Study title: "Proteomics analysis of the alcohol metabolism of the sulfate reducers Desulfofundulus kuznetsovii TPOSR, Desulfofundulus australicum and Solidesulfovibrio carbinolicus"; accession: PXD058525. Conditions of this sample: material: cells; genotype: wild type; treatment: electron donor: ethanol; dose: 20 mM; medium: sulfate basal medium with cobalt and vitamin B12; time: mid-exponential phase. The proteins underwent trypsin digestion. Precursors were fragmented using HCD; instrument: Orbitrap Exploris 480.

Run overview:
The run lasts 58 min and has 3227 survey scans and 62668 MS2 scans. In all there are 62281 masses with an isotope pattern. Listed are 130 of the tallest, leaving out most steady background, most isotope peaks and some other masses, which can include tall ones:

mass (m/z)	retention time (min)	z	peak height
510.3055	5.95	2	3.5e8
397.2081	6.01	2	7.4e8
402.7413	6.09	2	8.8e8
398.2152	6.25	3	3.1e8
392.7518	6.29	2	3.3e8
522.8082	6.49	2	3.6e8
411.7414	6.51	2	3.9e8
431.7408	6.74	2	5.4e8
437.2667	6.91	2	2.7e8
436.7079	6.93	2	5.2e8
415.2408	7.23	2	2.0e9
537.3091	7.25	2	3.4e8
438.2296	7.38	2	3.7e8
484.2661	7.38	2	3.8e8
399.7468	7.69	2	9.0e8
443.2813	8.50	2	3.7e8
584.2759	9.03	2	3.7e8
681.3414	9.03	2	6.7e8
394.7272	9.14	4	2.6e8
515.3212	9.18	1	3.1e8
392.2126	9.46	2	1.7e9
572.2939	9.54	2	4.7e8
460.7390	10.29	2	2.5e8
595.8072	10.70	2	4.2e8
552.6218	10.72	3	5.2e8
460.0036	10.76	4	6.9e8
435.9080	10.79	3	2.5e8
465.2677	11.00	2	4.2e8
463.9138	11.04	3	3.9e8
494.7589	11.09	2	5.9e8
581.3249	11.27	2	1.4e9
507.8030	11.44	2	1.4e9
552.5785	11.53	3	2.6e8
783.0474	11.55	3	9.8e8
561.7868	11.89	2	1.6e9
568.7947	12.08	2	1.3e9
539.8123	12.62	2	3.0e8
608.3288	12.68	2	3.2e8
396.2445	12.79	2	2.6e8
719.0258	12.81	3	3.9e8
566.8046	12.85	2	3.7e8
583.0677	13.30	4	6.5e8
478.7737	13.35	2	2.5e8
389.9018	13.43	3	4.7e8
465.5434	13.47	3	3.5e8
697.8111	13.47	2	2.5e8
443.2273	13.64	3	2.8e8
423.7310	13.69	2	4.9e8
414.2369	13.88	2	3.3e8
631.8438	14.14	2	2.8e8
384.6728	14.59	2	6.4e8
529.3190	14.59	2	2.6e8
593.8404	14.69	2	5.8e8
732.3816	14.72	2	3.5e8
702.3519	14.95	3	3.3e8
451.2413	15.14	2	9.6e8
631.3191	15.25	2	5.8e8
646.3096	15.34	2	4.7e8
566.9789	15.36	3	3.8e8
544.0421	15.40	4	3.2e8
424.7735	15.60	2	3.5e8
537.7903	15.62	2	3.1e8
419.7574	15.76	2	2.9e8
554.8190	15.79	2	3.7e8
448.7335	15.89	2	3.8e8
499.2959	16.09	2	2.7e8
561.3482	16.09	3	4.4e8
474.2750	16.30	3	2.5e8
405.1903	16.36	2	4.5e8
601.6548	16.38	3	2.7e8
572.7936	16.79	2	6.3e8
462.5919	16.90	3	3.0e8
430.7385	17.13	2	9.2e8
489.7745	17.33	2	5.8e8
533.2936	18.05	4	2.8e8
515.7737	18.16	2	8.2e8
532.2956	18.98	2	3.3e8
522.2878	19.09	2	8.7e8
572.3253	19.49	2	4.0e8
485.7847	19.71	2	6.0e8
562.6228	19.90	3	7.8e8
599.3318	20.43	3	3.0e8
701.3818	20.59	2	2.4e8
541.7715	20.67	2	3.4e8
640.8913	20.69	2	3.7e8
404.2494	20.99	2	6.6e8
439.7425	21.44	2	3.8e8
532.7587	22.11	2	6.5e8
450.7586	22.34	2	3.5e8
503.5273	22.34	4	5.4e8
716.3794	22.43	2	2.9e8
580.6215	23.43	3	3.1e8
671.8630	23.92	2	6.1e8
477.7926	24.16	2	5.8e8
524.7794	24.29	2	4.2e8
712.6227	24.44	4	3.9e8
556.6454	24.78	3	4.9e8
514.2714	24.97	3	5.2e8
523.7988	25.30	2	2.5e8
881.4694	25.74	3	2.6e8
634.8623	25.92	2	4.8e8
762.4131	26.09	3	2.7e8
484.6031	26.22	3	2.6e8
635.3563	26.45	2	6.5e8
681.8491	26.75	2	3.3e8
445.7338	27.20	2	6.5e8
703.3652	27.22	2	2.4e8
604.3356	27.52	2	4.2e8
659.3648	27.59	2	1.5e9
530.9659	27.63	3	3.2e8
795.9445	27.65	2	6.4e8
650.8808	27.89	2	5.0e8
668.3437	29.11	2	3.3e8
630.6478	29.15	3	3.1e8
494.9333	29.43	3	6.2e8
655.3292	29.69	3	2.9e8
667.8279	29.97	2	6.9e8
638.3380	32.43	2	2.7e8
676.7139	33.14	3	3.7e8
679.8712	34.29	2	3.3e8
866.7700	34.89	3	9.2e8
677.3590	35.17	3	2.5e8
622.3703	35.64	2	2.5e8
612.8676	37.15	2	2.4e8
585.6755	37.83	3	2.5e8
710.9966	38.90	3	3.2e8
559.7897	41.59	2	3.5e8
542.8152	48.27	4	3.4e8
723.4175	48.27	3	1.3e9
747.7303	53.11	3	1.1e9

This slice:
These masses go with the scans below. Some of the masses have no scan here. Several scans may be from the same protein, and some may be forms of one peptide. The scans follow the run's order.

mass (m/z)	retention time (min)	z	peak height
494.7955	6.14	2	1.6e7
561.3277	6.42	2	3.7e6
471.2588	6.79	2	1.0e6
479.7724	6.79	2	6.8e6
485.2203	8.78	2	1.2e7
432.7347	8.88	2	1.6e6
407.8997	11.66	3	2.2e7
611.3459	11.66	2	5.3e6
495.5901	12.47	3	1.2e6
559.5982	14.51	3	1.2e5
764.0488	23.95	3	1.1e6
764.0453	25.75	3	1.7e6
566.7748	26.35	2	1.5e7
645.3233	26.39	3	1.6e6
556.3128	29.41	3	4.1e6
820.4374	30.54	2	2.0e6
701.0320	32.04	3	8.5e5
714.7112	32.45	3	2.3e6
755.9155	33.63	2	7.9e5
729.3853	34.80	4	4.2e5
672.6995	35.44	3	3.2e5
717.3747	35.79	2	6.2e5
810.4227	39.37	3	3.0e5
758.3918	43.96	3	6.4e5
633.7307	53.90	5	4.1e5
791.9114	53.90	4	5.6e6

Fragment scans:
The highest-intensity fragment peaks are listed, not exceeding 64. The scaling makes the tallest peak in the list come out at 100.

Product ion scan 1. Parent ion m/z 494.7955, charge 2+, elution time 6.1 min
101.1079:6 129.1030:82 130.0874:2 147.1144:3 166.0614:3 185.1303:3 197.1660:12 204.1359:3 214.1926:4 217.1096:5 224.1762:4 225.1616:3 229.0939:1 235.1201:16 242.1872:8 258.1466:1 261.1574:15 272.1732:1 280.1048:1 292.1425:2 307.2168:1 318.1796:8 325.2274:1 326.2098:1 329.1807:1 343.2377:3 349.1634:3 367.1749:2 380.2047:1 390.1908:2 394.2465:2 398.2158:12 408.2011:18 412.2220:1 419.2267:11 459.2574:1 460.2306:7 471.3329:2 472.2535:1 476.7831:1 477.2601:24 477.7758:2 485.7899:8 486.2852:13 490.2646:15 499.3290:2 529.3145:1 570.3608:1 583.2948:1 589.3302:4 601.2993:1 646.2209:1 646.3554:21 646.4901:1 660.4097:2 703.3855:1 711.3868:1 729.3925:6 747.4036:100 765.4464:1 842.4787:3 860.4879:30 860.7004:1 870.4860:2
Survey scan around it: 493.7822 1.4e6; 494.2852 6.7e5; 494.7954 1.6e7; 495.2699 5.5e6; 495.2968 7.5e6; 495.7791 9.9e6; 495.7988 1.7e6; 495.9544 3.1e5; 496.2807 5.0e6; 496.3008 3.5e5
Peptide matches:
- KITGVATGGGK | 99%
Matched peaks: 101.1079 is a1, 129.1030 is y1-H2O, 130.0874 is y1-NH3, 147.1144 is y1, 204.1359 is y2, 214.1926 is a2, 224.1762 is b2-H2O, 225.1616 is b2-NH3, 242.1872 is b2, 258.1466 is internal TGV, 261.1574 is y3, 318.1796 is y4, 325.2274 is b3-H2O, 326.2098 is b3-NH3, 343.2377 is b3, 419.2267 is y5, 471.3329 is a5, 472.2535 is y6-H2O, 485.7899 is prec-H2O^2, 486.2852 is prec-NH3^2, 490.2646 is y6, 499.3290 is b5, 570.3608 is b6, 589.3302 is y7, 646.3554 is y8, 729.3925 is y9-H2O, 747.4036 is y9, 842.4787 is b10, 860.4879 is y10

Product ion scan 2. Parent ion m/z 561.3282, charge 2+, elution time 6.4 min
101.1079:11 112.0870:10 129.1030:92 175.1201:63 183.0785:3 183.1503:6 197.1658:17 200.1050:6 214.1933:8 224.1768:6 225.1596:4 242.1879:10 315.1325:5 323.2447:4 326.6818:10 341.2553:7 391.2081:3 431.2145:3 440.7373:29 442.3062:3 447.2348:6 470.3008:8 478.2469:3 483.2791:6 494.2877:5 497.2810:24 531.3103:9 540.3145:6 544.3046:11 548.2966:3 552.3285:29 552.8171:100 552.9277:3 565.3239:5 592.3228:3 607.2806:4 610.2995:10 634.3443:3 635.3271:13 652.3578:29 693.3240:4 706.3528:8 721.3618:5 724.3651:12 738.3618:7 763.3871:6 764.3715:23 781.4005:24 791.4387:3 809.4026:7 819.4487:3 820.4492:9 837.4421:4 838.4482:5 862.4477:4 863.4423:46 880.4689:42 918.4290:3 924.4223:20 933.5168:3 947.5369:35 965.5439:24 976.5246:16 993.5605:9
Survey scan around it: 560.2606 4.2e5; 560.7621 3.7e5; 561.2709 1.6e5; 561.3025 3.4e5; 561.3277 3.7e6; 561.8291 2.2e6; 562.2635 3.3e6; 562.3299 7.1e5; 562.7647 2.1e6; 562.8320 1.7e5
Peptide matches:
- KIVESAYRR | 99%
Matched peaks: 101.1079 is a1, 112.0870 is imm R-NH3, 175.1201 is y1, 214.1933 is a2, 224.1768 is b2-H2O, 225.1596 is b2-NH3, 242.1879 is b2, 323.2447 is b3-H2O, 326.6818 is y5^2, 341.2553 is b3, 391.2081 is y6^2, 440.7373 is y7^2, 442.3062 is a4, 470.3008 is b4, 478.2469 is internal SAYR, 494.2877 is y3, 497.2810 is y8^2, 548.2966 is y4-NH3, 552.3285 is prec-H2O^2, 552.8171 is prec-NH3^2, 565.3239 is y4, 634.3443 is y5-H2O, 635.3271 is y5-NH3, 652.3578 is y5, 763.3871 is y6-H2O, 764.3715 is y6-NH3, 781.4005 is y6, 791.4387 is b7, 863.4423 is y7-NH3, 880.4689 is y7, 947.5369 is b8, 976.5246 is y8-NH3, 993.5605 is y8
Probable co-eluting peptide: AQDAQYGSQR, 2+, precursor 562.26. Ions: 200.1050 is b2, 315.1325 is b3, 447.2348 is y4, 610.2995 is y5, 738.3618 is y6, 924.4223 is y8

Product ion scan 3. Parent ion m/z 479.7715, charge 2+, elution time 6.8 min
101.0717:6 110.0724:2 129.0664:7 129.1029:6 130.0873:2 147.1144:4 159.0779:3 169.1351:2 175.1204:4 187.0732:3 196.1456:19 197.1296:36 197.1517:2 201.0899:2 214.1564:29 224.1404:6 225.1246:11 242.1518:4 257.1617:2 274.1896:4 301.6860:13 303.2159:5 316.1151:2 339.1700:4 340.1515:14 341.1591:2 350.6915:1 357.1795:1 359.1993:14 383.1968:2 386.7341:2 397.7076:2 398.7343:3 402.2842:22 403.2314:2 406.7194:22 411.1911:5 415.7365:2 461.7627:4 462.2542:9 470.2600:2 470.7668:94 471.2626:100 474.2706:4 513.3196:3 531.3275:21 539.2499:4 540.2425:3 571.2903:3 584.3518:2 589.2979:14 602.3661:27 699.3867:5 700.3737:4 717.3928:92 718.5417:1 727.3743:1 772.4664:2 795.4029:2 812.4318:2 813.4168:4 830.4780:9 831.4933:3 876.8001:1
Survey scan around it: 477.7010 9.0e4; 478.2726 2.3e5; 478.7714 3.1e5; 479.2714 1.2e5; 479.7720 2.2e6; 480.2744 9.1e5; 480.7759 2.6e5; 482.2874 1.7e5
Peptide matches:
- QIDAEVRK | 99%
Matched peaks: 101.0717 is a1, 129.1029 is y1-H2O, 130.0873 is y1-NH3, 147.1144 is y1, 159.0779 is internal DA-CO, 187.0732 is internal DA, 201.0899 is internal AE, 214.1564 is a2, 224.1404 is b2-H2O, 225.1246 is b2-NH3, 242.1518 is b2, 257.1617 is y4-H2O^2, 301.6860 is y5^2, 303.2159 is y2, 316.1151 is internal DAE, 339.1700 is b3-H2O, 340.1515 is b3-NH3, 357.1795 is b3, 359.1993 is y6^2, 402.2842 is y3, 406.7194 is b7^2, 411.1911 is b4-NH3, 470.7668 is prec-H2O^2, 471.2626 is prec-NH3^2, 513.3196 is y4-H2O, 531.3275 is y4, 539.2499 is b5-H2O, 584.3518 is y5-H2O, 602.3661 is y5, 699.3867 is y6-H2O, 700.3737 is y6-NH3, 717.3928 is y6, 795.4029 is b7-NH3, 812.4318 is b7, 830.4780 is y7

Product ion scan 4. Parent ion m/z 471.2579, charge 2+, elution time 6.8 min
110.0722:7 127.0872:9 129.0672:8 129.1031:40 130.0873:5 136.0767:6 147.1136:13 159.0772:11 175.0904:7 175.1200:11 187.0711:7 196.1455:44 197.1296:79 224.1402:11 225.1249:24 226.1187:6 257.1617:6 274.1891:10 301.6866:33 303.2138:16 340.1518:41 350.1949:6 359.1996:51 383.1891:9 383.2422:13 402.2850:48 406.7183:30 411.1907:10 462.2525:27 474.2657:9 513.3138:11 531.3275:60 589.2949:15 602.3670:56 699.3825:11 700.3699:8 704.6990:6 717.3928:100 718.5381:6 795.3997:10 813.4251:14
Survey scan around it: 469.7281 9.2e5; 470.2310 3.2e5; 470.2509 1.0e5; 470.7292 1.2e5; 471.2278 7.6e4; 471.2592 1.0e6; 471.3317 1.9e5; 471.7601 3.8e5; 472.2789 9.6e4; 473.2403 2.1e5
Against scan 3, this peptide measures about 17.03 Da lighter. Shared peaks include that scan's y1, y2, y3, y4, y5, y5^2, y6 and y6^2. Moved by the same mass: scan 3's b2 to 225.1249, b3 to 340.1518, b7 to 795.3997.
Peptide matches:
- (-17.03)-QIDAEVRK | 99%
Matched peaks: 129.1031 is y1-H2O, 130.0873 is y1-NH3, 147.1136 is y1, 159.0772 is internal DA-CO, 187.0711 is internal DA, 197.1296 is a2, 225.1249 is b2, 257.1617 is y4-H2O^2, 301.6866 is y5^2, 303.2138 is y2, 340.1518 is b3, 350.1949 is y6-H2O^2, 359.1996 is y6^2, 402.2850 is y3, 411.1907 is b4, 462.2525 is prec-H2O^2, 513.3138 is y4-H2O, 531.3275 is y4, 602.3670 is y5, 699.3825 is y6-H2O, 700.3699 is y6-NH3, 717.3928 is y6, 795.3997 is b7

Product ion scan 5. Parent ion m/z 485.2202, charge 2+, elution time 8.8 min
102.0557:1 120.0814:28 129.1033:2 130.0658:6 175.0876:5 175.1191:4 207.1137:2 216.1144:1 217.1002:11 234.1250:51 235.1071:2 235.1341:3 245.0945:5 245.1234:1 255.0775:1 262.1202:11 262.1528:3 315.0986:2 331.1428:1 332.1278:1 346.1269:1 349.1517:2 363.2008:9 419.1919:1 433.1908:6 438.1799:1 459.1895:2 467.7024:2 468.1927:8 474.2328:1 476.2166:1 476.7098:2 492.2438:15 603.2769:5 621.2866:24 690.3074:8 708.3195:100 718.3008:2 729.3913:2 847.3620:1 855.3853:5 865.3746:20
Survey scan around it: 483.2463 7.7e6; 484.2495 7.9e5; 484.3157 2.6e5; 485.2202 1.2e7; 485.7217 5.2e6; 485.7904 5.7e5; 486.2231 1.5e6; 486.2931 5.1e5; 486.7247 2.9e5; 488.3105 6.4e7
Peptide matches:
- NFSEETSR | 99%
Matched peaks: 102.0557 is imm E, 120.0814 is imm F, 175.1191 is y1, 207.1137 is internal FS-CO, 217.1002 is internal FS-H2O, 234.1250 is a2, 235.1071 is internal FS, 245.0945 is b2-NH3, 245.1234 is y2-NH3, 262.1202 is b2, 262.1528 is y2, 331.1428 is b3-H2O, 332.1278 is b3-NH3, 346.1269 is internal SEE, 349.1517 is b3, 363.2008 is y3, 419.1919 is y7-H2O^2, 474.2328 is y4-H2O, 476.2166 is prec-H2O^2, 476.7098 is prec-NH3^2, 492.2438 is y4, 603.2769 is y5-H2O, 621.2866 is y5, 690.3074 is y6-H2O, 708.3195 is y6, 855.3853 is y7

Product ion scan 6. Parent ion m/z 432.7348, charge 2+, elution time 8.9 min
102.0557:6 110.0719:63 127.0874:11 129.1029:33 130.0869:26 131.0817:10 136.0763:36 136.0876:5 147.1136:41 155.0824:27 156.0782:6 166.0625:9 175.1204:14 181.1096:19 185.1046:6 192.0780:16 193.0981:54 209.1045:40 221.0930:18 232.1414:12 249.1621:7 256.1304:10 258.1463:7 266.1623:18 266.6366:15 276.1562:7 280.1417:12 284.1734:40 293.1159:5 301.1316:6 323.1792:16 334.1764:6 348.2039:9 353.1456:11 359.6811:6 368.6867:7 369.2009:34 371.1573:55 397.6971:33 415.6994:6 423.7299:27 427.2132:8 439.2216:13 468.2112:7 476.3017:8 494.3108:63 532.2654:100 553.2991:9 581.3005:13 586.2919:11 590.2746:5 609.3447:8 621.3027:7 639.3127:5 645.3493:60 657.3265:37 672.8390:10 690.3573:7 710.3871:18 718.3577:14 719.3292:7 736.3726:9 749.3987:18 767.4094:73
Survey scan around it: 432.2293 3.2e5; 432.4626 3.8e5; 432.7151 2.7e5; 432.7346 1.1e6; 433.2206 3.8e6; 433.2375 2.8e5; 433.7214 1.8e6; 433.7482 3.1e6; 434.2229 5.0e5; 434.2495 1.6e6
Peptide matches:
- PGTDPIHK | 99%
Matched peaks: 110.0719 is imm H, 127.0874 is a2, 129.1029 is y1-H2O, 130.0869 is y1-NH3, 147.1136 is y1, 155.0824 is b2, 256.1304 is b3, 266.1623 is y2-H2O, 284.1734 is y2, 348.2039 is internal PIH, 353.1456 is b4-H2O, 359.6811 is b7^2, 371.1573 is b4, 423.7299 is prec-H2O^2, 468.2112 is b5, 476.3017 is y4-H2O, 494.3108 is y4, 553.2991 is a6, 581.3005 is b6, 609.3447 is y5, 690.3573 is a7, 710.3871 is y6, 718.3577 is b7, 749.3987 is y7-H2O, 767.4094 is y7

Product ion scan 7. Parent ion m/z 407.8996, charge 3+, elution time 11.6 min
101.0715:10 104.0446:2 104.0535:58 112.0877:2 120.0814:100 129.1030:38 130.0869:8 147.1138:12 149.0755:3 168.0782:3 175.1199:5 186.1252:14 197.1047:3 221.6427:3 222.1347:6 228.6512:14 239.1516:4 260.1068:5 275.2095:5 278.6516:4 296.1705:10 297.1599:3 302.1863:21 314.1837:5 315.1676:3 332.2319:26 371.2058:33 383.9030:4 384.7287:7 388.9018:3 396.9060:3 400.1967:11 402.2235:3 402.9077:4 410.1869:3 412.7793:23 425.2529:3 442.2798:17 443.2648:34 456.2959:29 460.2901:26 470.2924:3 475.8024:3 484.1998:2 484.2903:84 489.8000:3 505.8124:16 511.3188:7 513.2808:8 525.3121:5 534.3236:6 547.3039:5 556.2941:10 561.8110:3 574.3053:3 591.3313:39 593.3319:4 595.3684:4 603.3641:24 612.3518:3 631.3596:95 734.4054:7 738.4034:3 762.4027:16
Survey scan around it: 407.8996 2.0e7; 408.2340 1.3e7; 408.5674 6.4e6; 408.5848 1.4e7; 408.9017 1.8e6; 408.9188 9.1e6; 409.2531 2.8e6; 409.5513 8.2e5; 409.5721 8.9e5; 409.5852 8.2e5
Peptide matches:
- VRDLFMQGKK | 99%
Matched peaks: 101.0715 is imm Q, 104.0535 is imm M, 112.0877 is imm R-NH3, 120.0814 is imm F, 129.1030 is y1-H2O, 130.0869 is y1-NH3, 147.1138 is y1, 186.1252 is internal GK, 222.1347 is y4-NH3^2, 239.1516 is b2-NH3, 260.1068 is internal MQ, 275.2095 is y2, 296.1705 is y5^2, 314.1837 is internal QGK, 332.2319 is y3, 371.2058 is b3, 402.2235 is prec-NH3^3, 442.2798 is y4-H2O, 443.2648 is y4-NH3, 460.2901 is y4, 484.2903 is b4, 561.8110 is y9^2, 574.3053 is y5-NH3, 591.3313 is y5, 603.3641 is a5, 631.3596 is b5, 734.4054 is a6, 738.4034 is y6, 762.4027 is b6
Probable co-eluting peptide: GRADLVRPLAR, 3+, precursor 408.59. Ions: 175.1199 is y1, 400.1967 is b4, 456.2959 is y4, 513.2808 is b5, 612.3518 is b6

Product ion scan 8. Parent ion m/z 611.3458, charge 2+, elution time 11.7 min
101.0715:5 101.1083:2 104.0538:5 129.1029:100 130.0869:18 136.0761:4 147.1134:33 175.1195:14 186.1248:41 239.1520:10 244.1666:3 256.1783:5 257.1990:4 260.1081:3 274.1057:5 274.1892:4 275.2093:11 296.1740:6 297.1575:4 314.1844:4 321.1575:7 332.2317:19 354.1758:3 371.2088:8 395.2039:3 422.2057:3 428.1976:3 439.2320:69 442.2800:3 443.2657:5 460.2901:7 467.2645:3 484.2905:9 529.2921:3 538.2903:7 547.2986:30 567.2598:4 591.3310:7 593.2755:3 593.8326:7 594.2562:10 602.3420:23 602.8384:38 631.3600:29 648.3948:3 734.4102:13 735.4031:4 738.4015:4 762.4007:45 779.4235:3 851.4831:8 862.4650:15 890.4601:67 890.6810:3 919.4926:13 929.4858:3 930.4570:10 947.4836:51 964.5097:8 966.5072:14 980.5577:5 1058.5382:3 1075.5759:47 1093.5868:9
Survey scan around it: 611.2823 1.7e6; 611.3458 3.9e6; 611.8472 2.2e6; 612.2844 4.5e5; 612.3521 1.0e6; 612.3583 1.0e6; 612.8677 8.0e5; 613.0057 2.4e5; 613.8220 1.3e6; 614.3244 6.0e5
Same neutral mass as scan 7, in a different charge state and at about the same time. Recurring here: scan 7's b5, b6, y1, y2, y3, y4, y5 and y6.
Peptide matches:
- VRDLFMQGKK | 99%
Matched peaks: 101.0715 is imm Q, 101.1083 is imm K, 104.0538 is imm M, 129.1029 is y1-H2O, 130.0869 is y1-NH3, 147.1134 is y1, 186.1248 is internal GK, 239.1520 is b2-NH3, 256.1783 is b2, 257.1990 is y2-H2O, 260.1081 is internal MQ, 275.2093 is y2, 314.1844 is internal QGK, 332.2317 is y3, 354.1758 is b3-NH3, 371.2088 is b3, 442.2800 is y4-H2O, 443.2657 is y4-NH3, 460.2901 is y4, 467.2645 is b4-NH3, 484.2905 is b4, 529.2921 is b9-H2O^2, 538.2903 is b9^2, 591.3310 is y5, 602.3420 is prec-H2O^2, 602.8384 is prec-NH3^2, 631.3600 is b5, 734.4102 is a6, 738.4015 is y6, 762.4007 is b6, 851.4831 is y7, 862.4650 is a7, 890.4601 is b7, 919.4926 is a8, 930.4570 is b8-NH3, 947.4836 is b8, 966.5072 is y8, 1075.5759 is b9

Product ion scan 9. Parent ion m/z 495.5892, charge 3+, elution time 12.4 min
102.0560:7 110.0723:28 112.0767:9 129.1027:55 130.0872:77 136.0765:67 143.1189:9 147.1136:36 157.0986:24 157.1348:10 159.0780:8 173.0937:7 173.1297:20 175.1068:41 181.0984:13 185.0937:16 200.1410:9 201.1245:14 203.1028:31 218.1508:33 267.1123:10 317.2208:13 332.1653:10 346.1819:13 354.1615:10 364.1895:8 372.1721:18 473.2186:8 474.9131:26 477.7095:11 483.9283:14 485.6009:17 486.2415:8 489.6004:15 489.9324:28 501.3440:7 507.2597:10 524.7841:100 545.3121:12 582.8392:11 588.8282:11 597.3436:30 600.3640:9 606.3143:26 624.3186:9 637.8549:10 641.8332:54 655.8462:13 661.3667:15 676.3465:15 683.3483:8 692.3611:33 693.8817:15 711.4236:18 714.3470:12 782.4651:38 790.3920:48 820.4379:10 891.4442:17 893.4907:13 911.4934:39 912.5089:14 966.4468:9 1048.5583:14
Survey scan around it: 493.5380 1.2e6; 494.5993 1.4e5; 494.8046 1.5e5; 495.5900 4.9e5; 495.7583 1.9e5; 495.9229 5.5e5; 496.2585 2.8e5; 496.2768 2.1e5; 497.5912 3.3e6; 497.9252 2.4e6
Peptide matches:
- TTAYHEAGH(+15.99)ALVAK | 75%
Matched peaks: 102.0560 is imm E, 110.0723 is imm H, 129.1027 is y1-H2O, 130.0872 is y1-NH3, 136.0765 is imm Y, 147.1136 is y1, 173.0937 is internal TA, 175.1068 is a2, 185.0937 is b2-H2O, 200.1410 is y2-H2O, 201.1245 is y2-NH3, 203.1028 is b2, 218.1508 is y2, 267.1123 is internal HE, 317.2208 is y3, 473.2186 is internal TAYH, 501.3440 is y5, 524.7841 is y10^2, 606.3143 is y11^2, 641.8332 is y12^2, 683.3483 is y13-H2O^2, 692.3611 is y13^2, 711.4236 is y7, 782.4651 is y8, 893.4907 is y9-H2O, 911.4934 is y9, 1048.5583 is y10

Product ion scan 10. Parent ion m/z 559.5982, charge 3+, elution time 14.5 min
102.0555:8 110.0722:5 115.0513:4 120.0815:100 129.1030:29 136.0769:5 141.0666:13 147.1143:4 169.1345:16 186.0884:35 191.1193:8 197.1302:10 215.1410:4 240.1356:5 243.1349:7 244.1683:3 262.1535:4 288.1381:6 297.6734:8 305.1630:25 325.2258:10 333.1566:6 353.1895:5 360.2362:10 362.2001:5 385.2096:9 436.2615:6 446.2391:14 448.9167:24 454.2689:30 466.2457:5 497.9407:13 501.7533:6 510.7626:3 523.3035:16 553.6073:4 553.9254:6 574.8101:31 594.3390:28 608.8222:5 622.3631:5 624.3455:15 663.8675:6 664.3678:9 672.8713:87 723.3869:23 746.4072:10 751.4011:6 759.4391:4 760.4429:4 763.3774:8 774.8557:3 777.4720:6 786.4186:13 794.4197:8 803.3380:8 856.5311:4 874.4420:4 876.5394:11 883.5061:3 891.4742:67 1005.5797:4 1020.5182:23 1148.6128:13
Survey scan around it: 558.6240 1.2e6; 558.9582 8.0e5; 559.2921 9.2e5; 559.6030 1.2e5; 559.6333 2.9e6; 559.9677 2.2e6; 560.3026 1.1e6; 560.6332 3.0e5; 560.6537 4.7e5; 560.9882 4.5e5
Peptide matches:
- DRVDMADFEHAKDK | 60%
Matched peaks: 102.0555 is imm E, 110.0722 is imm H, 120.0815 is imm F, 129.1030 is y1-H2O, 147.1143 is y1, 353.1895 is b3-H2O, 553.9254 is prec-NH3^3, 803.3380 is b7, 874.4420 is y7
Probable co-eluting peptide: GGAFPVKEPAEAYGRK, 3+, precursor 559.63. Ions: 115.0513 is b2, 186.0884 is b3, 333.1566 is b4, 360.2362 is y3, 594.3390 is y5, 786.4186 is b8, 794.4197 is y7, 891.4742 is y8, 1148.6128 is y10

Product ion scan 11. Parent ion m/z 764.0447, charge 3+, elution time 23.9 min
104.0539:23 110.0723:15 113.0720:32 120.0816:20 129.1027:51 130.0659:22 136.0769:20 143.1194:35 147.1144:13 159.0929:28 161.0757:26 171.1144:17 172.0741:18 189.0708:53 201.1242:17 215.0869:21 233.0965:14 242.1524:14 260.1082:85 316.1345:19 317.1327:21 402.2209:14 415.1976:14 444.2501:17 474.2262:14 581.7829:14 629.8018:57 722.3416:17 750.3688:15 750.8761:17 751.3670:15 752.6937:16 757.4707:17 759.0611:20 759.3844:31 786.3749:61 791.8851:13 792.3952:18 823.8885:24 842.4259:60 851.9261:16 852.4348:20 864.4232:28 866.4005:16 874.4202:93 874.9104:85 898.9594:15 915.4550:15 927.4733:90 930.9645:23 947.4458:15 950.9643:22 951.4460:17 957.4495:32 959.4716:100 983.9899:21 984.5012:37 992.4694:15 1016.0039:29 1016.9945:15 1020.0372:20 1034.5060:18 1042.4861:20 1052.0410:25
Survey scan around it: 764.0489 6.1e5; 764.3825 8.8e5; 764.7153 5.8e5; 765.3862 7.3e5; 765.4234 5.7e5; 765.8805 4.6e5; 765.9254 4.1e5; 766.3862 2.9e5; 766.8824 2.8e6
Peptide matches:
- GMALGITM(+15.99)QLPVDDRHNYSR | 90%
Matched peaks: 104.0539 is imm M, 110.0723 is imm H, 136.0769 is imm Y, 161.0757 is a2, 189.0708 is b2, 242.1524 is internal ALG, 260.1082 is b3, 474.2262 is y7^2, 629.8018 is y10^2, 750.3688 is y12^2, 750.8761 is y12^2 isotope, 823.8885 is y13^2, 874.4202 is y14^2, 898.9594 is y15-CH4SO^2, 927.4733 is y16-CH4SO^2, 930.9645 is y15^2, 947.4458 is y7, 950.9643 is y16-NH3^2, 959.4716 is y16^2, 1016.0039 is y17^2

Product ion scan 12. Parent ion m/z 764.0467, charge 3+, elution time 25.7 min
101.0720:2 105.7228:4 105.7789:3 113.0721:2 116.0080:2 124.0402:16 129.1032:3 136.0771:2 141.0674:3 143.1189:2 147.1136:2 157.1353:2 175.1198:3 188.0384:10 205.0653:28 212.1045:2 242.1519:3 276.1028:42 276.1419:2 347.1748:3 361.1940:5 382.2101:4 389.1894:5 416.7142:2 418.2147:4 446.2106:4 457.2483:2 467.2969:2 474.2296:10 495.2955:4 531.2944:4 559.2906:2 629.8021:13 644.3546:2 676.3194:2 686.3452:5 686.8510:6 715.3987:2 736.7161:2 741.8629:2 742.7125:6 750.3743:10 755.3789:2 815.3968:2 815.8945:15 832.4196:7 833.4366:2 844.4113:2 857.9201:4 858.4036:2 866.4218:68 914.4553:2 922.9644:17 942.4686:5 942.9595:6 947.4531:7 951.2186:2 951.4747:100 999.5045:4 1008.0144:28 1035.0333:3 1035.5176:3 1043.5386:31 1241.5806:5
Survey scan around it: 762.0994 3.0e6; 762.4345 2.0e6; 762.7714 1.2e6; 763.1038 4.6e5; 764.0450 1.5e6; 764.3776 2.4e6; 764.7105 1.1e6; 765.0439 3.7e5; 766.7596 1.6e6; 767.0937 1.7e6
Same precursor as scan 11, but 2 min later. A modification may sit on another residue here, which would move the fragments between the two sites. The peaks in common include scan 11's y7, y7^2, y10^2 and y12^2.
Peptide matches:
- GM(+15.99)ALGITMQLPVDDRHNYSR | 99%
Matched peaks: 101.0720 is imm Q, 136.0771 is imm Y, 141.0674 is b2-CH4SO, 175.1198 is y1, 205.0653 is b2, 212.1045 is b3-CH4SO, 242.1519 is internal QL, 276.1028 is b3, 361.1940 is a4, 382.2101 is b5-CH4SO, 389.1894 is b4, 416.7142 is y6^2, 418.2147 is a5, 446.2106 is b5, 474.2296 is y7^2, 495.2955 is b6-CH4SO, 559.2906 is b6, 629.8021 is y10^2, 676.3194 is y5, 686.3452 is y11^2, 686.8510 is y11^2 isotope, 741.8629 is y12-NH3^2, 742.7125 is prec-CH4SO^3, 750.3743 is y12^2, 815.3968 is y6-NH3, 815.8945 is y13^2, 832.4196 is y6, 866.4218 is y14^2, 914.4553 is y15-NH3^2, 922.9644 is y15^2, 942.4686 is y16-H2O^2, 942.9595 is y16-NH3^2, 947.4531 is y7, 951.4747 is y16^2, 999.5045 is y17-NH3^2, 1008.0144 is y17^2, 1043.5386 is y18^2, 1241.5806 is y10-NH3

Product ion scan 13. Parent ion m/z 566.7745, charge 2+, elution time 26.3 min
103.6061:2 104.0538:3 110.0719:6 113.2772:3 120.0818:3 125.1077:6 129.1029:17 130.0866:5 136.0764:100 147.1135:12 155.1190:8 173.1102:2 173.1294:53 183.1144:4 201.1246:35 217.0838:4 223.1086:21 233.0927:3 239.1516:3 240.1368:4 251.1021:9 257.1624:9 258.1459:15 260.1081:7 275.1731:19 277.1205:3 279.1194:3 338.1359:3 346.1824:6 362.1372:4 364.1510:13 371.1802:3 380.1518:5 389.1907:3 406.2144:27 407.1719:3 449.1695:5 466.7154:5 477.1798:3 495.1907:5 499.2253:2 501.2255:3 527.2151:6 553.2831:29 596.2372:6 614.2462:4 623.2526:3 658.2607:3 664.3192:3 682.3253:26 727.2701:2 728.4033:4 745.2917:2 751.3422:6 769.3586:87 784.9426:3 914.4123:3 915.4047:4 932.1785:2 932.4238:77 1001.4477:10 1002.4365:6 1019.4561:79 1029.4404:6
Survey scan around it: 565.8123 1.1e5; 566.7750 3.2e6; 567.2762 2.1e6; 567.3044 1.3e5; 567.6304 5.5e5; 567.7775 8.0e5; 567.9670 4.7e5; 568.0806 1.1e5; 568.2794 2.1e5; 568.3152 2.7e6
Peptide matches:
- LSYSEFMQK | 99%
Matched peaks: 104.0538 is imm M, 120.0818 is imm F, 129.1029 is y1-H2O, 130.0866 is y1-NH3, 136.0764 is imm Y, 147.1135 is y1, 173.1294 is a2, 183.1144 is b2-H2O, 201.1246 is b2, 217.0838 is internal SE, 223.1086 is internal SY-CO, 233.0927 is internal SY-H2O, 251.1021 is internal SY, 257.1624 is y2-H2O, 258.1459 is y2-NH3, 260.1081 is internal MQ, 275.1731 is y2, 277.1205 is internal EF, 279.1194 is internal FM, 338.1359 is internal SYS, 364.1510 is internal SEF, 389.1907 is y3-NH3, 406.2144 is y3, 466.7154 is y7^2, 495.1907 is internal SEFM, 501.2255 is y8-H2O^2, 527.2151 is internal YSEF, 553.2831 is y4, 664.3192 is y5-H2O, 682.3253 is y5, 751.3422 is y6-H2O, 769.3586 is y6, 914.4123 is y7-H2O, 915.4047 is y7-NH3, 932.4238 is y7, 1001.4477 is y8-H2O, 1002.4365 is y8-NH3, 1019.4561 is y8

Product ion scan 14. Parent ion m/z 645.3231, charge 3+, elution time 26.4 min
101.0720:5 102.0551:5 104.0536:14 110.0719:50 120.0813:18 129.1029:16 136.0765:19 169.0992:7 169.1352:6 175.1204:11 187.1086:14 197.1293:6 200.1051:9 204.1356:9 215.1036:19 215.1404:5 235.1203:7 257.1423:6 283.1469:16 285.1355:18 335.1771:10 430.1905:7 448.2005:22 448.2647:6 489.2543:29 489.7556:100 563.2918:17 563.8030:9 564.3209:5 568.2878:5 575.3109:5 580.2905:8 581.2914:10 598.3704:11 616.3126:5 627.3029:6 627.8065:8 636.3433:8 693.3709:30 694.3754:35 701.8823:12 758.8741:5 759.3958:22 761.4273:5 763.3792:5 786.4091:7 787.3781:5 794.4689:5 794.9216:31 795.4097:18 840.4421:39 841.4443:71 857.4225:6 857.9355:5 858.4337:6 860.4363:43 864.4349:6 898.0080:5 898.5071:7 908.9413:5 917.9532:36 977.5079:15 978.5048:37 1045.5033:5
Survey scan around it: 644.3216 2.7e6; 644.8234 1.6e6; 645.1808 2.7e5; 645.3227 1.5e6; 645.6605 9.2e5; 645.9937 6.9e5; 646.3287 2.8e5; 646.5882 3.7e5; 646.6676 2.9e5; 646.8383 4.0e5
Peptide matches:
- VDMADFEHAKDKVLMGK | 99%
Matched peaks: 102.0551 is imm E, 104.0536 is imm M, 110.0719 is imm H, 120.0813 is imm F, 129.1029 is y1-H2O, 187.1086 is a2, 204.1356 is y2, 215.1036 is b2, 335.1771 is y3, 448.2647 is y4, 693.3709 is y12-NH3^2, 701.8823 is y12^2, 759.3958 is y13^2, 786.4091 is y14-NH3^2, 794.9216 is y14^2, 860.4363 is y15^2, 908.9413 is y16-H2O^2, 917.9532 is y16^2
Probable co-eluting peptide: YFHFLQNYR, 2+, precursor 644.32. Ions: 175.1204 is y1, 448.2005 is b3, 580.2905 is y4, 840.4421 is y6, 977.5079 is y7

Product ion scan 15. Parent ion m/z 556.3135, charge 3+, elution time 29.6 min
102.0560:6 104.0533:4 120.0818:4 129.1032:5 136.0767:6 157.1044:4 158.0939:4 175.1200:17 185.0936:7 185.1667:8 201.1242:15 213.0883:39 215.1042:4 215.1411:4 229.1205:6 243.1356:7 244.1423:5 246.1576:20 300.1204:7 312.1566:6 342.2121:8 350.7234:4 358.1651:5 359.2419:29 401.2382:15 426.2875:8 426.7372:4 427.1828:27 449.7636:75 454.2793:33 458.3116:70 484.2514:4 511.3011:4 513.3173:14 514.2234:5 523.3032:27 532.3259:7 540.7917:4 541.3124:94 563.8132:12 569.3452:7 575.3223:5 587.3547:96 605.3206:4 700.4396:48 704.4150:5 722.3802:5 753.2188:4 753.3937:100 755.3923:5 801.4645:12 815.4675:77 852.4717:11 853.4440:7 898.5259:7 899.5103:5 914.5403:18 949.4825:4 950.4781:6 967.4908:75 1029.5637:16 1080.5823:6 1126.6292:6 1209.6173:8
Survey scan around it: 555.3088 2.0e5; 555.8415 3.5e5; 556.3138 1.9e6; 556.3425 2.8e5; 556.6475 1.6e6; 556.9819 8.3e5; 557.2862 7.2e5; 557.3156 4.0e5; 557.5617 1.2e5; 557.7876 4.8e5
Peptide matches:
- RSPLSPDVDLEVLAR | 99%
Matched peaks: 102.0560 is imm E, 158.0939 is y1-NH3, 175.1200 is y1, 185.0936 is internal SP, 201.1242 is internal LS, 213.0883 is internal PD, 215.1042 is internal DV, 215.1411 is internal LE-CO, 229.1205 is internal DL, 243.1356 is internal LE, 244.1423 is b2, 246.1576 is y2, 300.1204 is internal SPD, 312.1566 is internal PDV, 342.2121 is y3-NH3, 350.7234 is y6^2, 358.1651 is internal DLE, 359.2419 is y3, 426.2875 is a4, 426.7372 is b8^2, 427.1828 is internal PDVD, 454.2793 is b4, 458.3116 is y4, 484.2514 is b9^2, 513.3173 is a5, 523.3032 is b5-H2O, 540.7917 is b10^2, 541.3124 is b5, 563.8132 is y10^2, 569.3452 is y5-H2O, 587.3547 is y5, 700.4396 is y6, 753.3937 is b7, 815.4675 is y7, 914.5403 is y8, 949.4825 is b9-H2O, 967.4908 is b9, 1029.5637 is y9, 1080.5823 is b10, 1209.6173 is b11
Probable co-eluting peptide: LVPPTAPFLR, 2+, precursor 555.84. Ions: 532.3259 is y4, 704.4150 is y6, 801.4645 is y7, 898.5259 is y8

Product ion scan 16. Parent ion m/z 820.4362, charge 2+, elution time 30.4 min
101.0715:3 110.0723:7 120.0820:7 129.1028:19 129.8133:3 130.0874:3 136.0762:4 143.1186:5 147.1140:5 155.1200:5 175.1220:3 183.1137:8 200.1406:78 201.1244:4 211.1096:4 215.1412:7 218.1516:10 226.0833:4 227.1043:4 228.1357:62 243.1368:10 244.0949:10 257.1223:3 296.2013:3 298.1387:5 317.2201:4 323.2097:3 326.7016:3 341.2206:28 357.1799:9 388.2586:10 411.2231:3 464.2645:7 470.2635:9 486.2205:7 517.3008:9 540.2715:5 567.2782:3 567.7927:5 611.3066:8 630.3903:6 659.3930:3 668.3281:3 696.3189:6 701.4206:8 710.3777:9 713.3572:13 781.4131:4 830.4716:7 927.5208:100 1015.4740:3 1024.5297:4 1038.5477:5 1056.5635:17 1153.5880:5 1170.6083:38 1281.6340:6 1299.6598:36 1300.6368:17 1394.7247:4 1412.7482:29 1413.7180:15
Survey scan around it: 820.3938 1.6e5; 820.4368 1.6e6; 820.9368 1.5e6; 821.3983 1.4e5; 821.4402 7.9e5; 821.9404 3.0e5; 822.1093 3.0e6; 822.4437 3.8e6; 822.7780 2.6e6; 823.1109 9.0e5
Peptide matches:
- NILENEPEALEAVAK | 99%
Matched peaks: 129.1028 is y1-H2O, 130.0874 is y1-NH3, 147.1140 is y1, 200.1406 is a2, 201.1244 is y2-NH3, 211.1096 is b2-NH3, 215.1412 is internal LE-CO, 218.1516 is y2, 226.0833 is internal EN-H2O, 227.1043 is internal EP, 228.1357 is b2, 243.1368 is internal LE, 244.0949 is internal EN, 317.2201 is y3, 323.2097 is b3-H2O, 341.2206 is b3, 357.1799 is internal LEN, 388.2586 is y4, 464.2645 is y9^2, 470.2635 is b4, 486.2205 is internal LENE, 517.3008 is y5, 540.2715 is internal PEALE, 567.2782 is b5-NH3, 611.3066 is internal PEALEA, 630.3903 is y6, 696.3189 is b6-NH3, 701.4206 is y7, 713.3572 is b6, 830.4716 is y8, 927.5208 is y9, 1038.5477 is y10-H2O, 1056.5635 is y10, 1153.5880 is y11-NH3, 1170.6083 is y11, 1281.6340 is y12-H2O, 1299.6598 is y12, 1394.7247 is y13-H2O, 1412.7482 is y13

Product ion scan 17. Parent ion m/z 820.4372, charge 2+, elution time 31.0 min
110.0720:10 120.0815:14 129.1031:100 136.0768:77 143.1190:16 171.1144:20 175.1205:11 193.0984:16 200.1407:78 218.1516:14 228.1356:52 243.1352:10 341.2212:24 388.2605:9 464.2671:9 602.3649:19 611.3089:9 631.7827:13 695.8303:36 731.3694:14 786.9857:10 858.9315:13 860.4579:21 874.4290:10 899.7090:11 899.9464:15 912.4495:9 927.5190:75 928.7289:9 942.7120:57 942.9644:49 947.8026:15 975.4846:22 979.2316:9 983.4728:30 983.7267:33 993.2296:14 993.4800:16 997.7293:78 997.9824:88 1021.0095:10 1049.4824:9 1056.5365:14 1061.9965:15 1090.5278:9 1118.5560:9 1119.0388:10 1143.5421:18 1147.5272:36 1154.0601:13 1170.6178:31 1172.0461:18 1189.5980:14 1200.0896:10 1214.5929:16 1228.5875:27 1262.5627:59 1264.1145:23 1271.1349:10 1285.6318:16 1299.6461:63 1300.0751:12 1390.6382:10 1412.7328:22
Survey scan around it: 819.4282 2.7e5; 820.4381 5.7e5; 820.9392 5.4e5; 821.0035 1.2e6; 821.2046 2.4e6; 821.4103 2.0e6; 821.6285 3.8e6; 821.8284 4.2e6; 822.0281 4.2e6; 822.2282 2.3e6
The same precursor as scan 16. The peaks in common include that scan's b3, y2, y4, y9, y9^2, y11, y12 and y13.
Peptide matches:
- NILENEPEALEAVAK | 99%
Matched peaks: 129.1031 is y1-H2O, 200.1407 is a2, 218.1516 is y2, 228.1356 is b2, 341.2212 is b3, 388.2605 is y4, 464.2671 is y9^2, 611.3089 is internal PEALEA, 927.5190 is y9, 1170.6178 is y11, 1299.6461 is y12, 1412.7328 is y13

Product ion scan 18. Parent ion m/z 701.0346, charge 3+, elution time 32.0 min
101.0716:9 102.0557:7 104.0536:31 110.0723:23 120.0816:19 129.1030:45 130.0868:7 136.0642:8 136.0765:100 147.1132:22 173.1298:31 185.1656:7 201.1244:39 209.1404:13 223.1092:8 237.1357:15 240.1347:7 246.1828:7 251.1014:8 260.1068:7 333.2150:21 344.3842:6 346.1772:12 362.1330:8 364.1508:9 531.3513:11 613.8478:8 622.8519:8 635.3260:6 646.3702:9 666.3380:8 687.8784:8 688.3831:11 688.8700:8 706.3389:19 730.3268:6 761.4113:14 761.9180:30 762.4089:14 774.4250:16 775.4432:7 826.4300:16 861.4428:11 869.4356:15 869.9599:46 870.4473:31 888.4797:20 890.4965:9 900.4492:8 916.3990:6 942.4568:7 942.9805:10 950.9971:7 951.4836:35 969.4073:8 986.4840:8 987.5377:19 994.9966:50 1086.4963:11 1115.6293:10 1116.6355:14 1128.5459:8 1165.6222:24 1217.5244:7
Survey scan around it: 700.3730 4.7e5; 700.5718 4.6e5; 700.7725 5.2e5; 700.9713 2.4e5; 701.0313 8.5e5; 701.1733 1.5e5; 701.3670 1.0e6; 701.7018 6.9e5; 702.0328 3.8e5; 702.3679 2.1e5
Peptide matches:
- LSYSEFMQKVNAGDVVSVK | 90%
Matched peaks: 101.0716 is imm Q, 102.0557 is imm E, 104.0536 is imm M, 120.0816 is imm F, 129.1030 is y1-H2O, 130.0868 is y1-NH3, 136.0765 is imm Y, 147.1132 is y1, 173.1298 is a2, 201.1244 is b2, 223.1092 is internal SY-CO, 246.1828 is y2, 251.1014 is internal SY, 260.1068 is internal MQ, 333.2150 is y3, 346.1772 is b3-H2O, 364.1508 is internal SEF, 531.3513 is y5, 613.8478 is y12-NH3^2, 646.3702 is y6, 687.8784 is y13^2, 688.3831 is y13^2 isotope, 761.4113 is y14^2, 774.4250 is y8, 869.4356 is y16^2, 888.4797 is y9, 942.4568 is y17-NH3^2, 969.4073 is b8-NH3, 987.5377 is y10, 1115.6293 is y11, 1116.6355 is y11 isotope

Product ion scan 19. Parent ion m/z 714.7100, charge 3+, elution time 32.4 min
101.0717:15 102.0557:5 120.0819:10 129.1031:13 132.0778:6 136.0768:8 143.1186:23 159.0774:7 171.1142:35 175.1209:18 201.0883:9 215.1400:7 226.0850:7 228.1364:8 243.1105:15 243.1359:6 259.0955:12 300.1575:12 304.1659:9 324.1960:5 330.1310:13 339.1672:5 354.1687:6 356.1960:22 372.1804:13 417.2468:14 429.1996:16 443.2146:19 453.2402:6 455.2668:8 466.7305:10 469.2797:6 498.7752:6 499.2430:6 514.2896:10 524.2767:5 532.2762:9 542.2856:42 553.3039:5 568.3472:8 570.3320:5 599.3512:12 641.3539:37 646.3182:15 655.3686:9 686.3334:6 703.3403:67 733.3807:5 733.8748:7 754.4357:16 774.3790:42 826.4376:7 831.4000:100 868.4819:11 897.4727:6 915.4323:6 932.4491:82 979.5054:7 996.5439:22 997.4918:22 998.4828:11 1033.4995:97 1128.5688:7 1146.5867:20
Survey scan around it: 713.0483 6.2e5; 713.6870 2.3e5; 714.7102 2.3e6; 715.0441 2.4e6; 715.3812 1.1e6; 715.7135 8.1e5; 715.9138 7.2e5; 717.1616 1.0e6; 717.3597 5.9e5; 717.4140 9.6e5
Peptide matches:
- VAEELVLNQLTTGAGNDIER | 99%
Matched peaks: 101.0717 is imm Q, 102.0557 is imm E, 143.1186 is a2, 159.0774 is internal TG, 171.1142 is b2, 175.1209 is y1, 201.0883 is internal AE, 215.1400 is internal LT, 228.1364 is internal LN, 243.1105 is internal NQ, 243.1359 is internal EL, 259.0955 is internal EE, 300.1575 is b3, 304.1659 is y2, 330.1310 is internal AEE, 354.1687 is internal EEL-H2O, 356.1960 is internal LNQ, 372.1804 is internal EEL, 417.2468 is y3, 429.1996 is b4, 443.2146 is internal AEEL, 455.2668 is internal VLNQ, 466.7305 is y9^2, 469.2797 is internal LNQL, 514.2896 is a5, 524.2767 is b5-H2O, 532.2762 is y4, 542.2856 is b5, 641.3539 is b6, 646.3182 is y5, 686.3334 is y13-NH3^2, 703.3403 is y6, 754.4357 is b7, 774.3790 is y7, 831.4000 is y8, 868.4819 is b8, 915.4323 is y9-NH3, 932.4491 is y9, 979.5054 is b9-NH3, 996.5439 is b9, 1033.4995 is y10, 1128.5688 is y11-H2O, 1146.5867 is y11

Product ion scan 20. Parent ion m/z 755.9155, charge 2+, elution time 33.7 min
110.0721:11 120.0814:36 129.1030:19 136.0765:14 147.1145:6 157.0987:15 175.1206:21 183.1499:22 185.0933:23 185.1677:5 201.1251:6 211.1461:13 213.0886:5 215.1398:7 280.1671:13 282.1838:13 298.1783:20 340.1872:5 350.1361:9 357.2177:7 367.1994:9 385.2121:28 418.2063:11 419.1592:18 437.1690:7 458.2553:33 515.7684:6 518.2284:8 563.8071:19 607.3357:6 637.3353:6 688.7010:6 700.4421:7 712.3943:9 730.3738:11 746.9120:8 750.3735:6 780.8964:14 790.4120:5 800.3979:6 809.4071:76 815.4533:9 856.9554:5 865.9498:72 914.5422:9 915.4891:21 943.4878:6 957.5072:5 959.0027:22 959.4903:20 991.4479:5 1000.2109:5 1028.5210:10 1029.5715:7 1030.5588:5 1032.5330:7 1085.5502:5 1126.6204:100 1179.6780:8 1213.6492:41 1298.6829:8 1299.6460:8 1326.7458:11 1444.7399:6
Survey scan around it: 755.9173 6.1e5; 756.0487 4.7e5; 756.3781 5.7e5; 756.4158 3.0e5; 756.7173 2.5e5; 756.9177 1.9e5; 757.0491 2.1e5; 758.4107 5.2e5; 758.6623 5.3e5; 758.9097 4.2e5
Relative to scan 15, the neutral mass is about 156.10 Da lighter. Shared peaks include scan 15's y1, y6, y7, y8, y9 and y10^2. Shifted by that mass: that scan's b4 to 298.1783 (b3 here), b5 to 385.2121 (b4 here).
Peptide matches:
- SPLSPDVDLEVLAR | 99%
Matched peaks: 157.0987 is a2, 175.1206 is y1, 185.0933 is b2, 280.1671 is b3-H2O, 298.1783 is b3, 357.2177 is a4, 367.1994 is b4-H2O, 385.2121 is b4, 563.8071 is y10^2, 607.3357 is y11^2, 700.4421 is y6, 712.3943 is y13^2, 746.9120 is prec-H2O^2, 815.4533 is y7, 914.5422 is y8, 1029.5715 is y9, 1126.6204 is y10, 1213.6492 is y11, 1326.7458 is y12

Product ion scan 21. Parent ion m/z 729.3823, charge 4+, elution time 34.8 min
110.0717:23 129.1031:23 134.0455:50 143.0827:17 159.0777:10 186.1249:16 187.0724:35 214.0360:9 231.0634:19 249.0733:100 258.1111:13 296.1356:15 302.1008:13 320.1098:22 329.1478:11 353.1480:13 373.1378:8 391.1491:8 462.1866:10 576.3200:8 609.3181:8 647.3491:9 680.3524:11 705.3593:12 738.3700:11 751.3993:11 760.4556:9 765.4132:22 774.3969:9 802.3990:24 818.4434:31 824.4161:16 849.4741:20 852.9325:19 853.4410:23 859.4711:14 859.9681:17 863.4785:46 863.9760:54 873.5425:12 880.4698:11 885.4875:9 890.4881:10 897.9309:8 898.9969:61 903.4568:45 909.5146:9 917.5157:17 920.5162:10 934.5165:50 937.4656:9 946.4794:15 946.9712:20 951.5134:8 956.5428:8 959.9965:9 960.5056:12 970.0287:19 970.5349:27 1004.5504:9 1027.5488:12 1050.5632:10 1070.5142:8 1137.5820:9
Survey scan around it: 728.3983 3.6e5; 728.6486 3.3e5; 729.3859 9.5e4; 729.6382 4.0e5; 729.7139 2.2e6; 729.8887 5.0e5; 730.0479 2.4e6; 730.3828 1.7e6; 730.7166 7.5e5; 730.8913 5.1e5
Peptide matches:
- VAEELVLNQLTTGAGNDIERATNMARK | 60%
Matched peaks: 129.1031 is y1-H2O, 738.3700 is y13^2, 774.3969 is y7-NH3, 802.3990 is y15^2, 852.9325 is y16^2, 853.4410 is y16^2 isotope, 903.4568 is y17^2, 959.9965 is y18^2, 960.5056 is y18^2 isotope, 1137.5820 is y21^2
Probable co-eluting peptide: GKINYEIVSIAFHGPVAAADD, 3+, precursor 729.71. Ions: 134.0455 is y1, 186.1249 is b2, 249.0733 is y2, 320.1098 is y3, 391.1491 is y4, 462.1866 is y5, 705.3593 is b6, 818.4434 is b7, 917.5157 is b8

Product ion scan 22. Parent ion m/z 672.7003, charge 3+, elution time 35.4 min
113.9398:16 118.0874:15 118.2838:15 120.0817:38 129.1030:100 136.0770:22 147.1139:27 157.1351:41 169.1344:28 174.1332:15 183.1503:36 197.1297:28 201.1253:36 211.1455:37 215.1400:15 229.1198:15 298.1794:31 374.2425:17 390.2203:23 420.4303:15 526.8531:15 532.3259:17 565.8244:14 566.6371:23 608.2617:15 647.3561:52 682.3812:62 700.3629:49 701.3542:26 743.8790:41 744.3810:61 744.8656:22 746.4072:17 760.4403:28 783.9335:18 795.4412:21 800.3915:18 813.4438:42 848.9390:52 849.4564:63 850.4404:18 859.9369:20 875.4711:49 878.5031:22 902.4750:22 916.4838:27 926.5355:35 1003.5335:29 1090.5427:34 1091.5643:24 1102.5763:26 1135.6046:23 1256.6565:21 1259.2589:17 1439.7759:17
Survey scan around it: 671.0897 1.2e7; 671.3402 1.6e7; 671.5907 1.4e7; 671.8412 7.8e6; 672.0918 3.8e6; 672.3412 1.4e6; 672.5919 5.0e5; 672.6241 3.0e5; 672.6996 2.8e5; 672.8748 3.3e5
Peptide matches:
- ALLERETISGADIDMLLR | 99%
Matched peaks: 157.1351 is a2, 532.3259 is y4, 647.3561 is y5, 760.4403 is y6, 795.4412 is b7-H2O, 813.4438 is b7, 859.9369 is y15^2, 875.4711 is y7, 916.4838 is y16^2, 926.5355 is b8, 1003.5335 is y9, 1090.5427 is y10, 1256.6565 is b12
Probable co-eluting peptide: QEPTLLPVLPLSPAEAGEVKEDVGAK, 4+, precursor 672.62. Ions: 147.1139 is y1, 374.2425 is y4, 682.3812 is b6, 746.4072 is y7, 878.5031 is b8, 1102.5763 is y11

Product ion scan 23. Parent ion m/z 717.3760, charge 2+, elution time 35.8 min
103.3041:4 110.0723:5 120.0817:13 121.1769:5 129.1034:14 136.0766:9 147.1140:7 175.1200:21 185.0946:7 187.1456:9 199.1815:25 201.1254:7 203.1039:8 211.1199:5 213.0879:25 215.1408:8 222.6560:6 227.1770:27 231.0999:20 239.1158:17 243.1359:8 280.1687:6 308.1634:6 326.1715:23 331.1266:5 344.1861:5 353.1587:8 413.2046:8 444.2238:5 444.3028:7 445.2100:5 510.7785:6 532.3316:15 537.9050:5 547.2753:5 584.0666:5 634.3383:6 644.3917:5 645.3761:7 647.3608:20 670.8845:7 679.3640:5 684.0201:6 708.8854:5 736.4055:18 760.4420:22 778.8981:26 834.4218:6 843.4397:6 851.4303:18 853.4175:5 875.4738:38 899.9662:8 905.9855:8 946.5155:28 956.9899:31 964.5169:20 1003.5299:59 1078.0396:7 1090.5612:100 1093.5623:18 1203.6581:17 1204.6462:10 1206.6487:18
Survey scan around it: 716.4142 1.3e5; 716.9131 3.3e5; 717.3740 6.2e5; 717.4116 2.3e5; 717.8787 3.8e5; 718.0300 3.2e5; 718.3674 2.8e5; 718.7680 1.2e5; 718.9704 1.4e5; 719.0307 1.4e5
Compared with scan 22, the neutral mass is about 582.34 Da lighter. Shared peaks include scan 22's y4, y5, y6, y7, y9 and y10. Moved by the same mass: that scan's b7 to 231.0999 (b2 here), b8 to 344.1861 (b3 here).
Peptide matches:
- ETISGADIDMLLR | 99%
Matched peaks: 175.1200 is y1, 187.1456 is internal TI-CO, 201.1254 is internal IS, 203.1039 is a2, 213.0879 is b2-H2O, 215.1408 is internal TI, 231.0999 is b2, 326.1715 is b3-H2O, 331.1266 is internal SGAD, 344.1861 is b3, 413.2046 is b4-H2O, 532.3316 is y4, 647.3608 is y5, 760.4420 is y6, 875.4738 is y7, 946.5155 is y8, 1003.5299 is y9, 1090.5612 is y10, 1203.6581 is y11
Probable co-eluting peptide: ILLELDGEYIVR, 2+, precursor 716.91. Ions: 227.1770 is b2, 736.4055 is y6, 851.4303 is y7, 964.5169 is y8, 1093.5623 is y9, 1206.6487 is y10

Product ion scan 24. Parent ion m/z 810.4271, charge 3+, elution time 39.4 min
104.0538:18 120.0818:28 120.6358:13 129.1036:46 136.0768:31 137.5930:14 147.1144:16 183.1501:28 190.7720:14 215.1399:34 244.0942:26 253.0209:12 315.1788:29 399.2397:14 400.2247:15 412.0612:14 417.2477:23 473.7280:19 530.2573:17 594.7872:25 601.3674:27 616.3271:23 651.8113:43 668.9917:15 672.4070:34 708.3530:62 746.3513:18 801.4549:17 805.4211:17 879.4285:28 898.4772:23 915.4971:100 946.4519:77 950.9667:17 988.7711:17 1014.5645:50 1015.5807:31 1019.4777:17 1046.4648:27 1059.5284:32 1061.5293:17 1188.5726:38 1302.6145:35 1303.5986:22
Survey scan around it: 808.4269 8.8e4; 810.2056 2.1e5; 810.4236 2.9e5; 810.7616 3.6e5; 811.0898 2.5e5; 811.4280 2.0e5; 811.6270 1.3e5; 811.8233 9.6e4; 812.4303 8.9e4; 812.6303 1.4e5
Peptide matches:
- RGTPGFSGADLENLVNEAALQAAK | 99%
Matched peaks: 120.0818 is imm F, 129.1036 is y1-H2O, 147.1144 is y1, 244.0942 is internal EN, 315.1788 is b3, 399.2397 is y4-H2O, 400.2247 is y4-NH3, 417.2477 is y4, 473.7280 is b10^2, 594.7872 is b12^2, 601.3674 is y6, 616.3271 is b6, 651.8113 is b13^2, 672.4070 is y7, 708.3530 is b14^2, 801.4549 is y8, 879.4285 is b17^2, 898.4772 is y9-NH3, 915.4971 is y9, 946.4519 is b10, 1014.5645 is y10, 1059.5284 is b11, 1188.5726 is b12, 1302.6145 is b13

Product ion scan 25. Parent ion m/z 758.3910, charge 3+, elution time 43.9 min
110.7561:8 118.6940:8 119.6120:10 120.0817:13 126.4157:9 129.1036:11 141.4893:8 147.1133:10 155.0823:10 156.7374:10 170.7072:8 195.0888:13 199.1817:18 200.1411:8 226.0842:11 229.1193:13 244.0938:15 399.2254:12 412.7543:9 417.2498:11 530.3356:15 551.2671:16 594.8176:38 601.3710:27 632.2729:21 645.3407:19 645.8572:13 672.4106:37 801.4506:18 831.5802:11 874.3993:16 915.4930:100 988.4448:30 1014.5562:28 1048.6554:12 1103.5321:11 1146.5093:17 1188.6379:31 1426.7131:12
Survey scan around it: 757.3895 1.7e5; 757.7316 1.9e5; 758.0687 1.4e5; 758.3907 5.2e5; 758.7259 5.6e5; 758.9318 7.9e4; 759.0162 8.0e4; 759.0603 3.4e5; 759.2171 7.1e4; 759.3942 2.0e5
Relative to scan 24, the neutral mass is about 156.11 Da lighter. Recurring here: that scan's y1, y4, y6, y7, y8, y9 and y10. Shifted by that mass: that scan's b13 to 1146.5093 (b12 here).
Peptide matches:
- GTPGFSGADLENLVNEAALQAAK | 90%
Matched peaks: 120.0817 is imm F, 129.1036 is y1-H2O, 147.1133 is y1, 155.0823 is internal PG, 200.1411 is y2-H2O, 226.0842 is internal EN-H2O, 229.1193 is internal DL, 244.0938 is internal EN, 417.2498 is y4, 530.3356 is y5, 601.3710 is y6, 672.4106 is y7, 801.4506 is y8, 915.4930 is y9, 1014.5562 is y10, 1146.5093 is b12

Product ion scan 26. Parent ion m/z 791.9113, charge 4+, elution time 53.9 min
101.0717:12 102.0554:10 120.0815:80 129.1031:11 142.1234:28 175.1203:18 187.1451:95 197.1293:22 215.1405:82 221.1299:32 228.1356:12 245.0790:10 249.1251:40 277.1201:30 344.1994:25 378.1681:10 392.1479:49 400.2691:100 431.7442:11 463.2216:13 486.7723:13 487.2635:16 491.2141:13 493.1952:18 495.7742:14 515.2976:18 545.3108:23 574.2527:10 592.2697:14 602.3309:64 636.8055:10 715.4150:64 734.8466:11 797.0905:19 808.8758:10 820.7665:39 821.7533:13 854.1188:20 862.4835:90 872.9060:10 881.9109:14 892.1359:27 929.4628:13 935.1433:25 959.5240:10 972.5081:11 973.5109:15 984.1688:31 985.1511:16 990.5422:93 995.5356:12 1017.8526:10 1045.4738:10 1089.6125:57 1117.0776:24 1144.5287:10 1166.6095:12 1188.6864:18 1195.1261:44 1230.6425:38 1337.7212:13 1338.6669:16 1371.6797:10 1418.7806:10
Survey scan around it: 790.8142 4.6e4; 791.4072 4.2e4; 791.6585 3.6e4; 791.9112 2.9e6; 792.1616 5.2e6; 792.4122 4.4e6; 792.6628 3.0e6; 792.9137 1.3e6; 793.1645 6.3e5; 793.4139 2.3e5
Peptide matches:
- ITFEDVAGVDEAKEELTEVVQFLSDPKR | 99%
Matched peaks: 101.0717 is imm Q, 102.0554 is imm E, 120.0815 is imm F, 175.1203 is y1, 187.1451 is a2, 197.1293 is b2-H2O, 215.1405 is b2, 221.1299 is internal TF-CO, 228.1356 is internal VQ, 245.0790 is internal ED, 249.1251 is internal TF, 277.1201 is internal FE, 344.1994 is b3-H2O, 378.1681 is internal TFE, 392.1479 is internal FED, 400.2691 is y3, 431.7442 is y7^2, 463.2216 is internal FLSD, 486.7723 is y8-H2O^2, 487.2635 is y8-NH3^2, 491.2141 is internal FEDV, 493.1952 is internal TFED, 495.7742 is y8^2, 515.2976 is y4, 545.3108 is y9^2, 602.3309 is y5, 715.4150 is y6, 797.0905 is y21^3, 808.8758 is b15-NH3^2, 820.7665 is y22^3, 862.4835 is y7, 892.1359 is y24^3, 935.1433 is y25^3, 959.5240 is y16^2, 973.5109 is y8-NH3, 984.1688 is y26^3, 990.5422 is y8, 1017.8526 is y27^3, 1089.6125 is y9, 1117.0776 is y19^2, 1166.6095 is y20^2, 1188.6864 is y10, 1195.1261 is y21^2, 1230.6425 is y22^2, 1418.7806 is y12

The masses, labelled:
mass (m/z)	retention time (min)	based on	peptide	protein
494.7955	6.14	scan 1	KITGVATGGGK	ftsH
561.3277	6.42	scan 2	KIVESAYRR	ftsH
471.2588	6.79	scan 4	(-17.03)-QIDAEVRK	ftsH
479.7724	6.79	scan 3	QIDAEVRK	ftsH
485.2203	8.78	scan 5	NFSEETSR	ftsH
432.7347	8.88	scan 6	PGTDPIHK	ftsH
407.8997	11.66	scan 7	VRDLFMQGKK	ftsH
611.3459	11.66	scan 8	VRDLFMQGKK	ftsH
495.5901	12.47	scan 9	TTAYHEAGH(+15.99)ALVAK (uncertain)	ftsH, if the peptide is right
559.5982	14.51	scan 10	DRVDMADFEHAKDK (uncertain)	ftsH, if the peptide is right
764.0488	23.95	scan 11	GMALGITM(+15.99)QLPVDDRHNYSR	ftsH
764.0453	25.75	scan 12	GM(+15.99)ALGITMQLPVDDRHNYSR	ftsH
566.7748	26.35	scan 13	LSYSEFMQK	ftsH
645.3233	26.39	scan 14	VDMADFEHAKDKVLMGK	ftsH
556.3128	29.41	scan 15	RSPLSPDVDLEVLAR	ftsH
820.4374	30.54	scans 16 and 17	NILENEPEALEAVAK	ftsH
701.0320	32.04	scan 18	LSYSEFMQKVNAGDVVSVK	ftsH
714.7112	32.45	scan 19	VAEELVLNQLTTGAGNDIER	ftsH
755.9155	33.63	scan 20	SPLSPDVDLEVLAR	ftsH
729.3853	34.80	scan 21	VAEELVLNQLTTGAGNDIERATNMARK (uncertain)	ftsH, if the peptide is right
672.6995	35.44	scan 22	ALLERETISGADIDMLLR	ftsH
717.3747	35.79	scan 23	ETISGADIDMLLR	ftsH
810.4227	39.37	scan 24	RGTPGFSGADLENLVNEAALQAAK	ftsH
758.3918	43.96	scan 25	GTPGFSGADLENLVNEAALQAAK	ftsH
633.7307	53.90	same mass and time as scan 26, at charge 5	ITFEDVAGVDEAKEELTEVVQFLSDPKR	ftsH
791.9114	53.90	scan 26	ITFEDVAGVDEAKEELTEVVQFLSDPKR	ftsH

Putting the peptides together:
- Scans 1, 2, 3, 4, 5, 6, 7, 8, 11, 12, 13, 14, 15, 16, 17, 18, 19, 20, 22, 23, 24, 25 and 26: 19 peptides of ATP-dependent zinc metalloprotease FtsH (ftsH, A0A4V0YQY1, Solidesulfovibrio carbinolicus). These scans cover residues 35-53, 58-68, 150-177, 234-243, 338-375, 381-397, 427-434, 441-460, 475-494, 535-558 and 561-593 of its 675 residues. Scans 9, 10 and 21 may belong here too.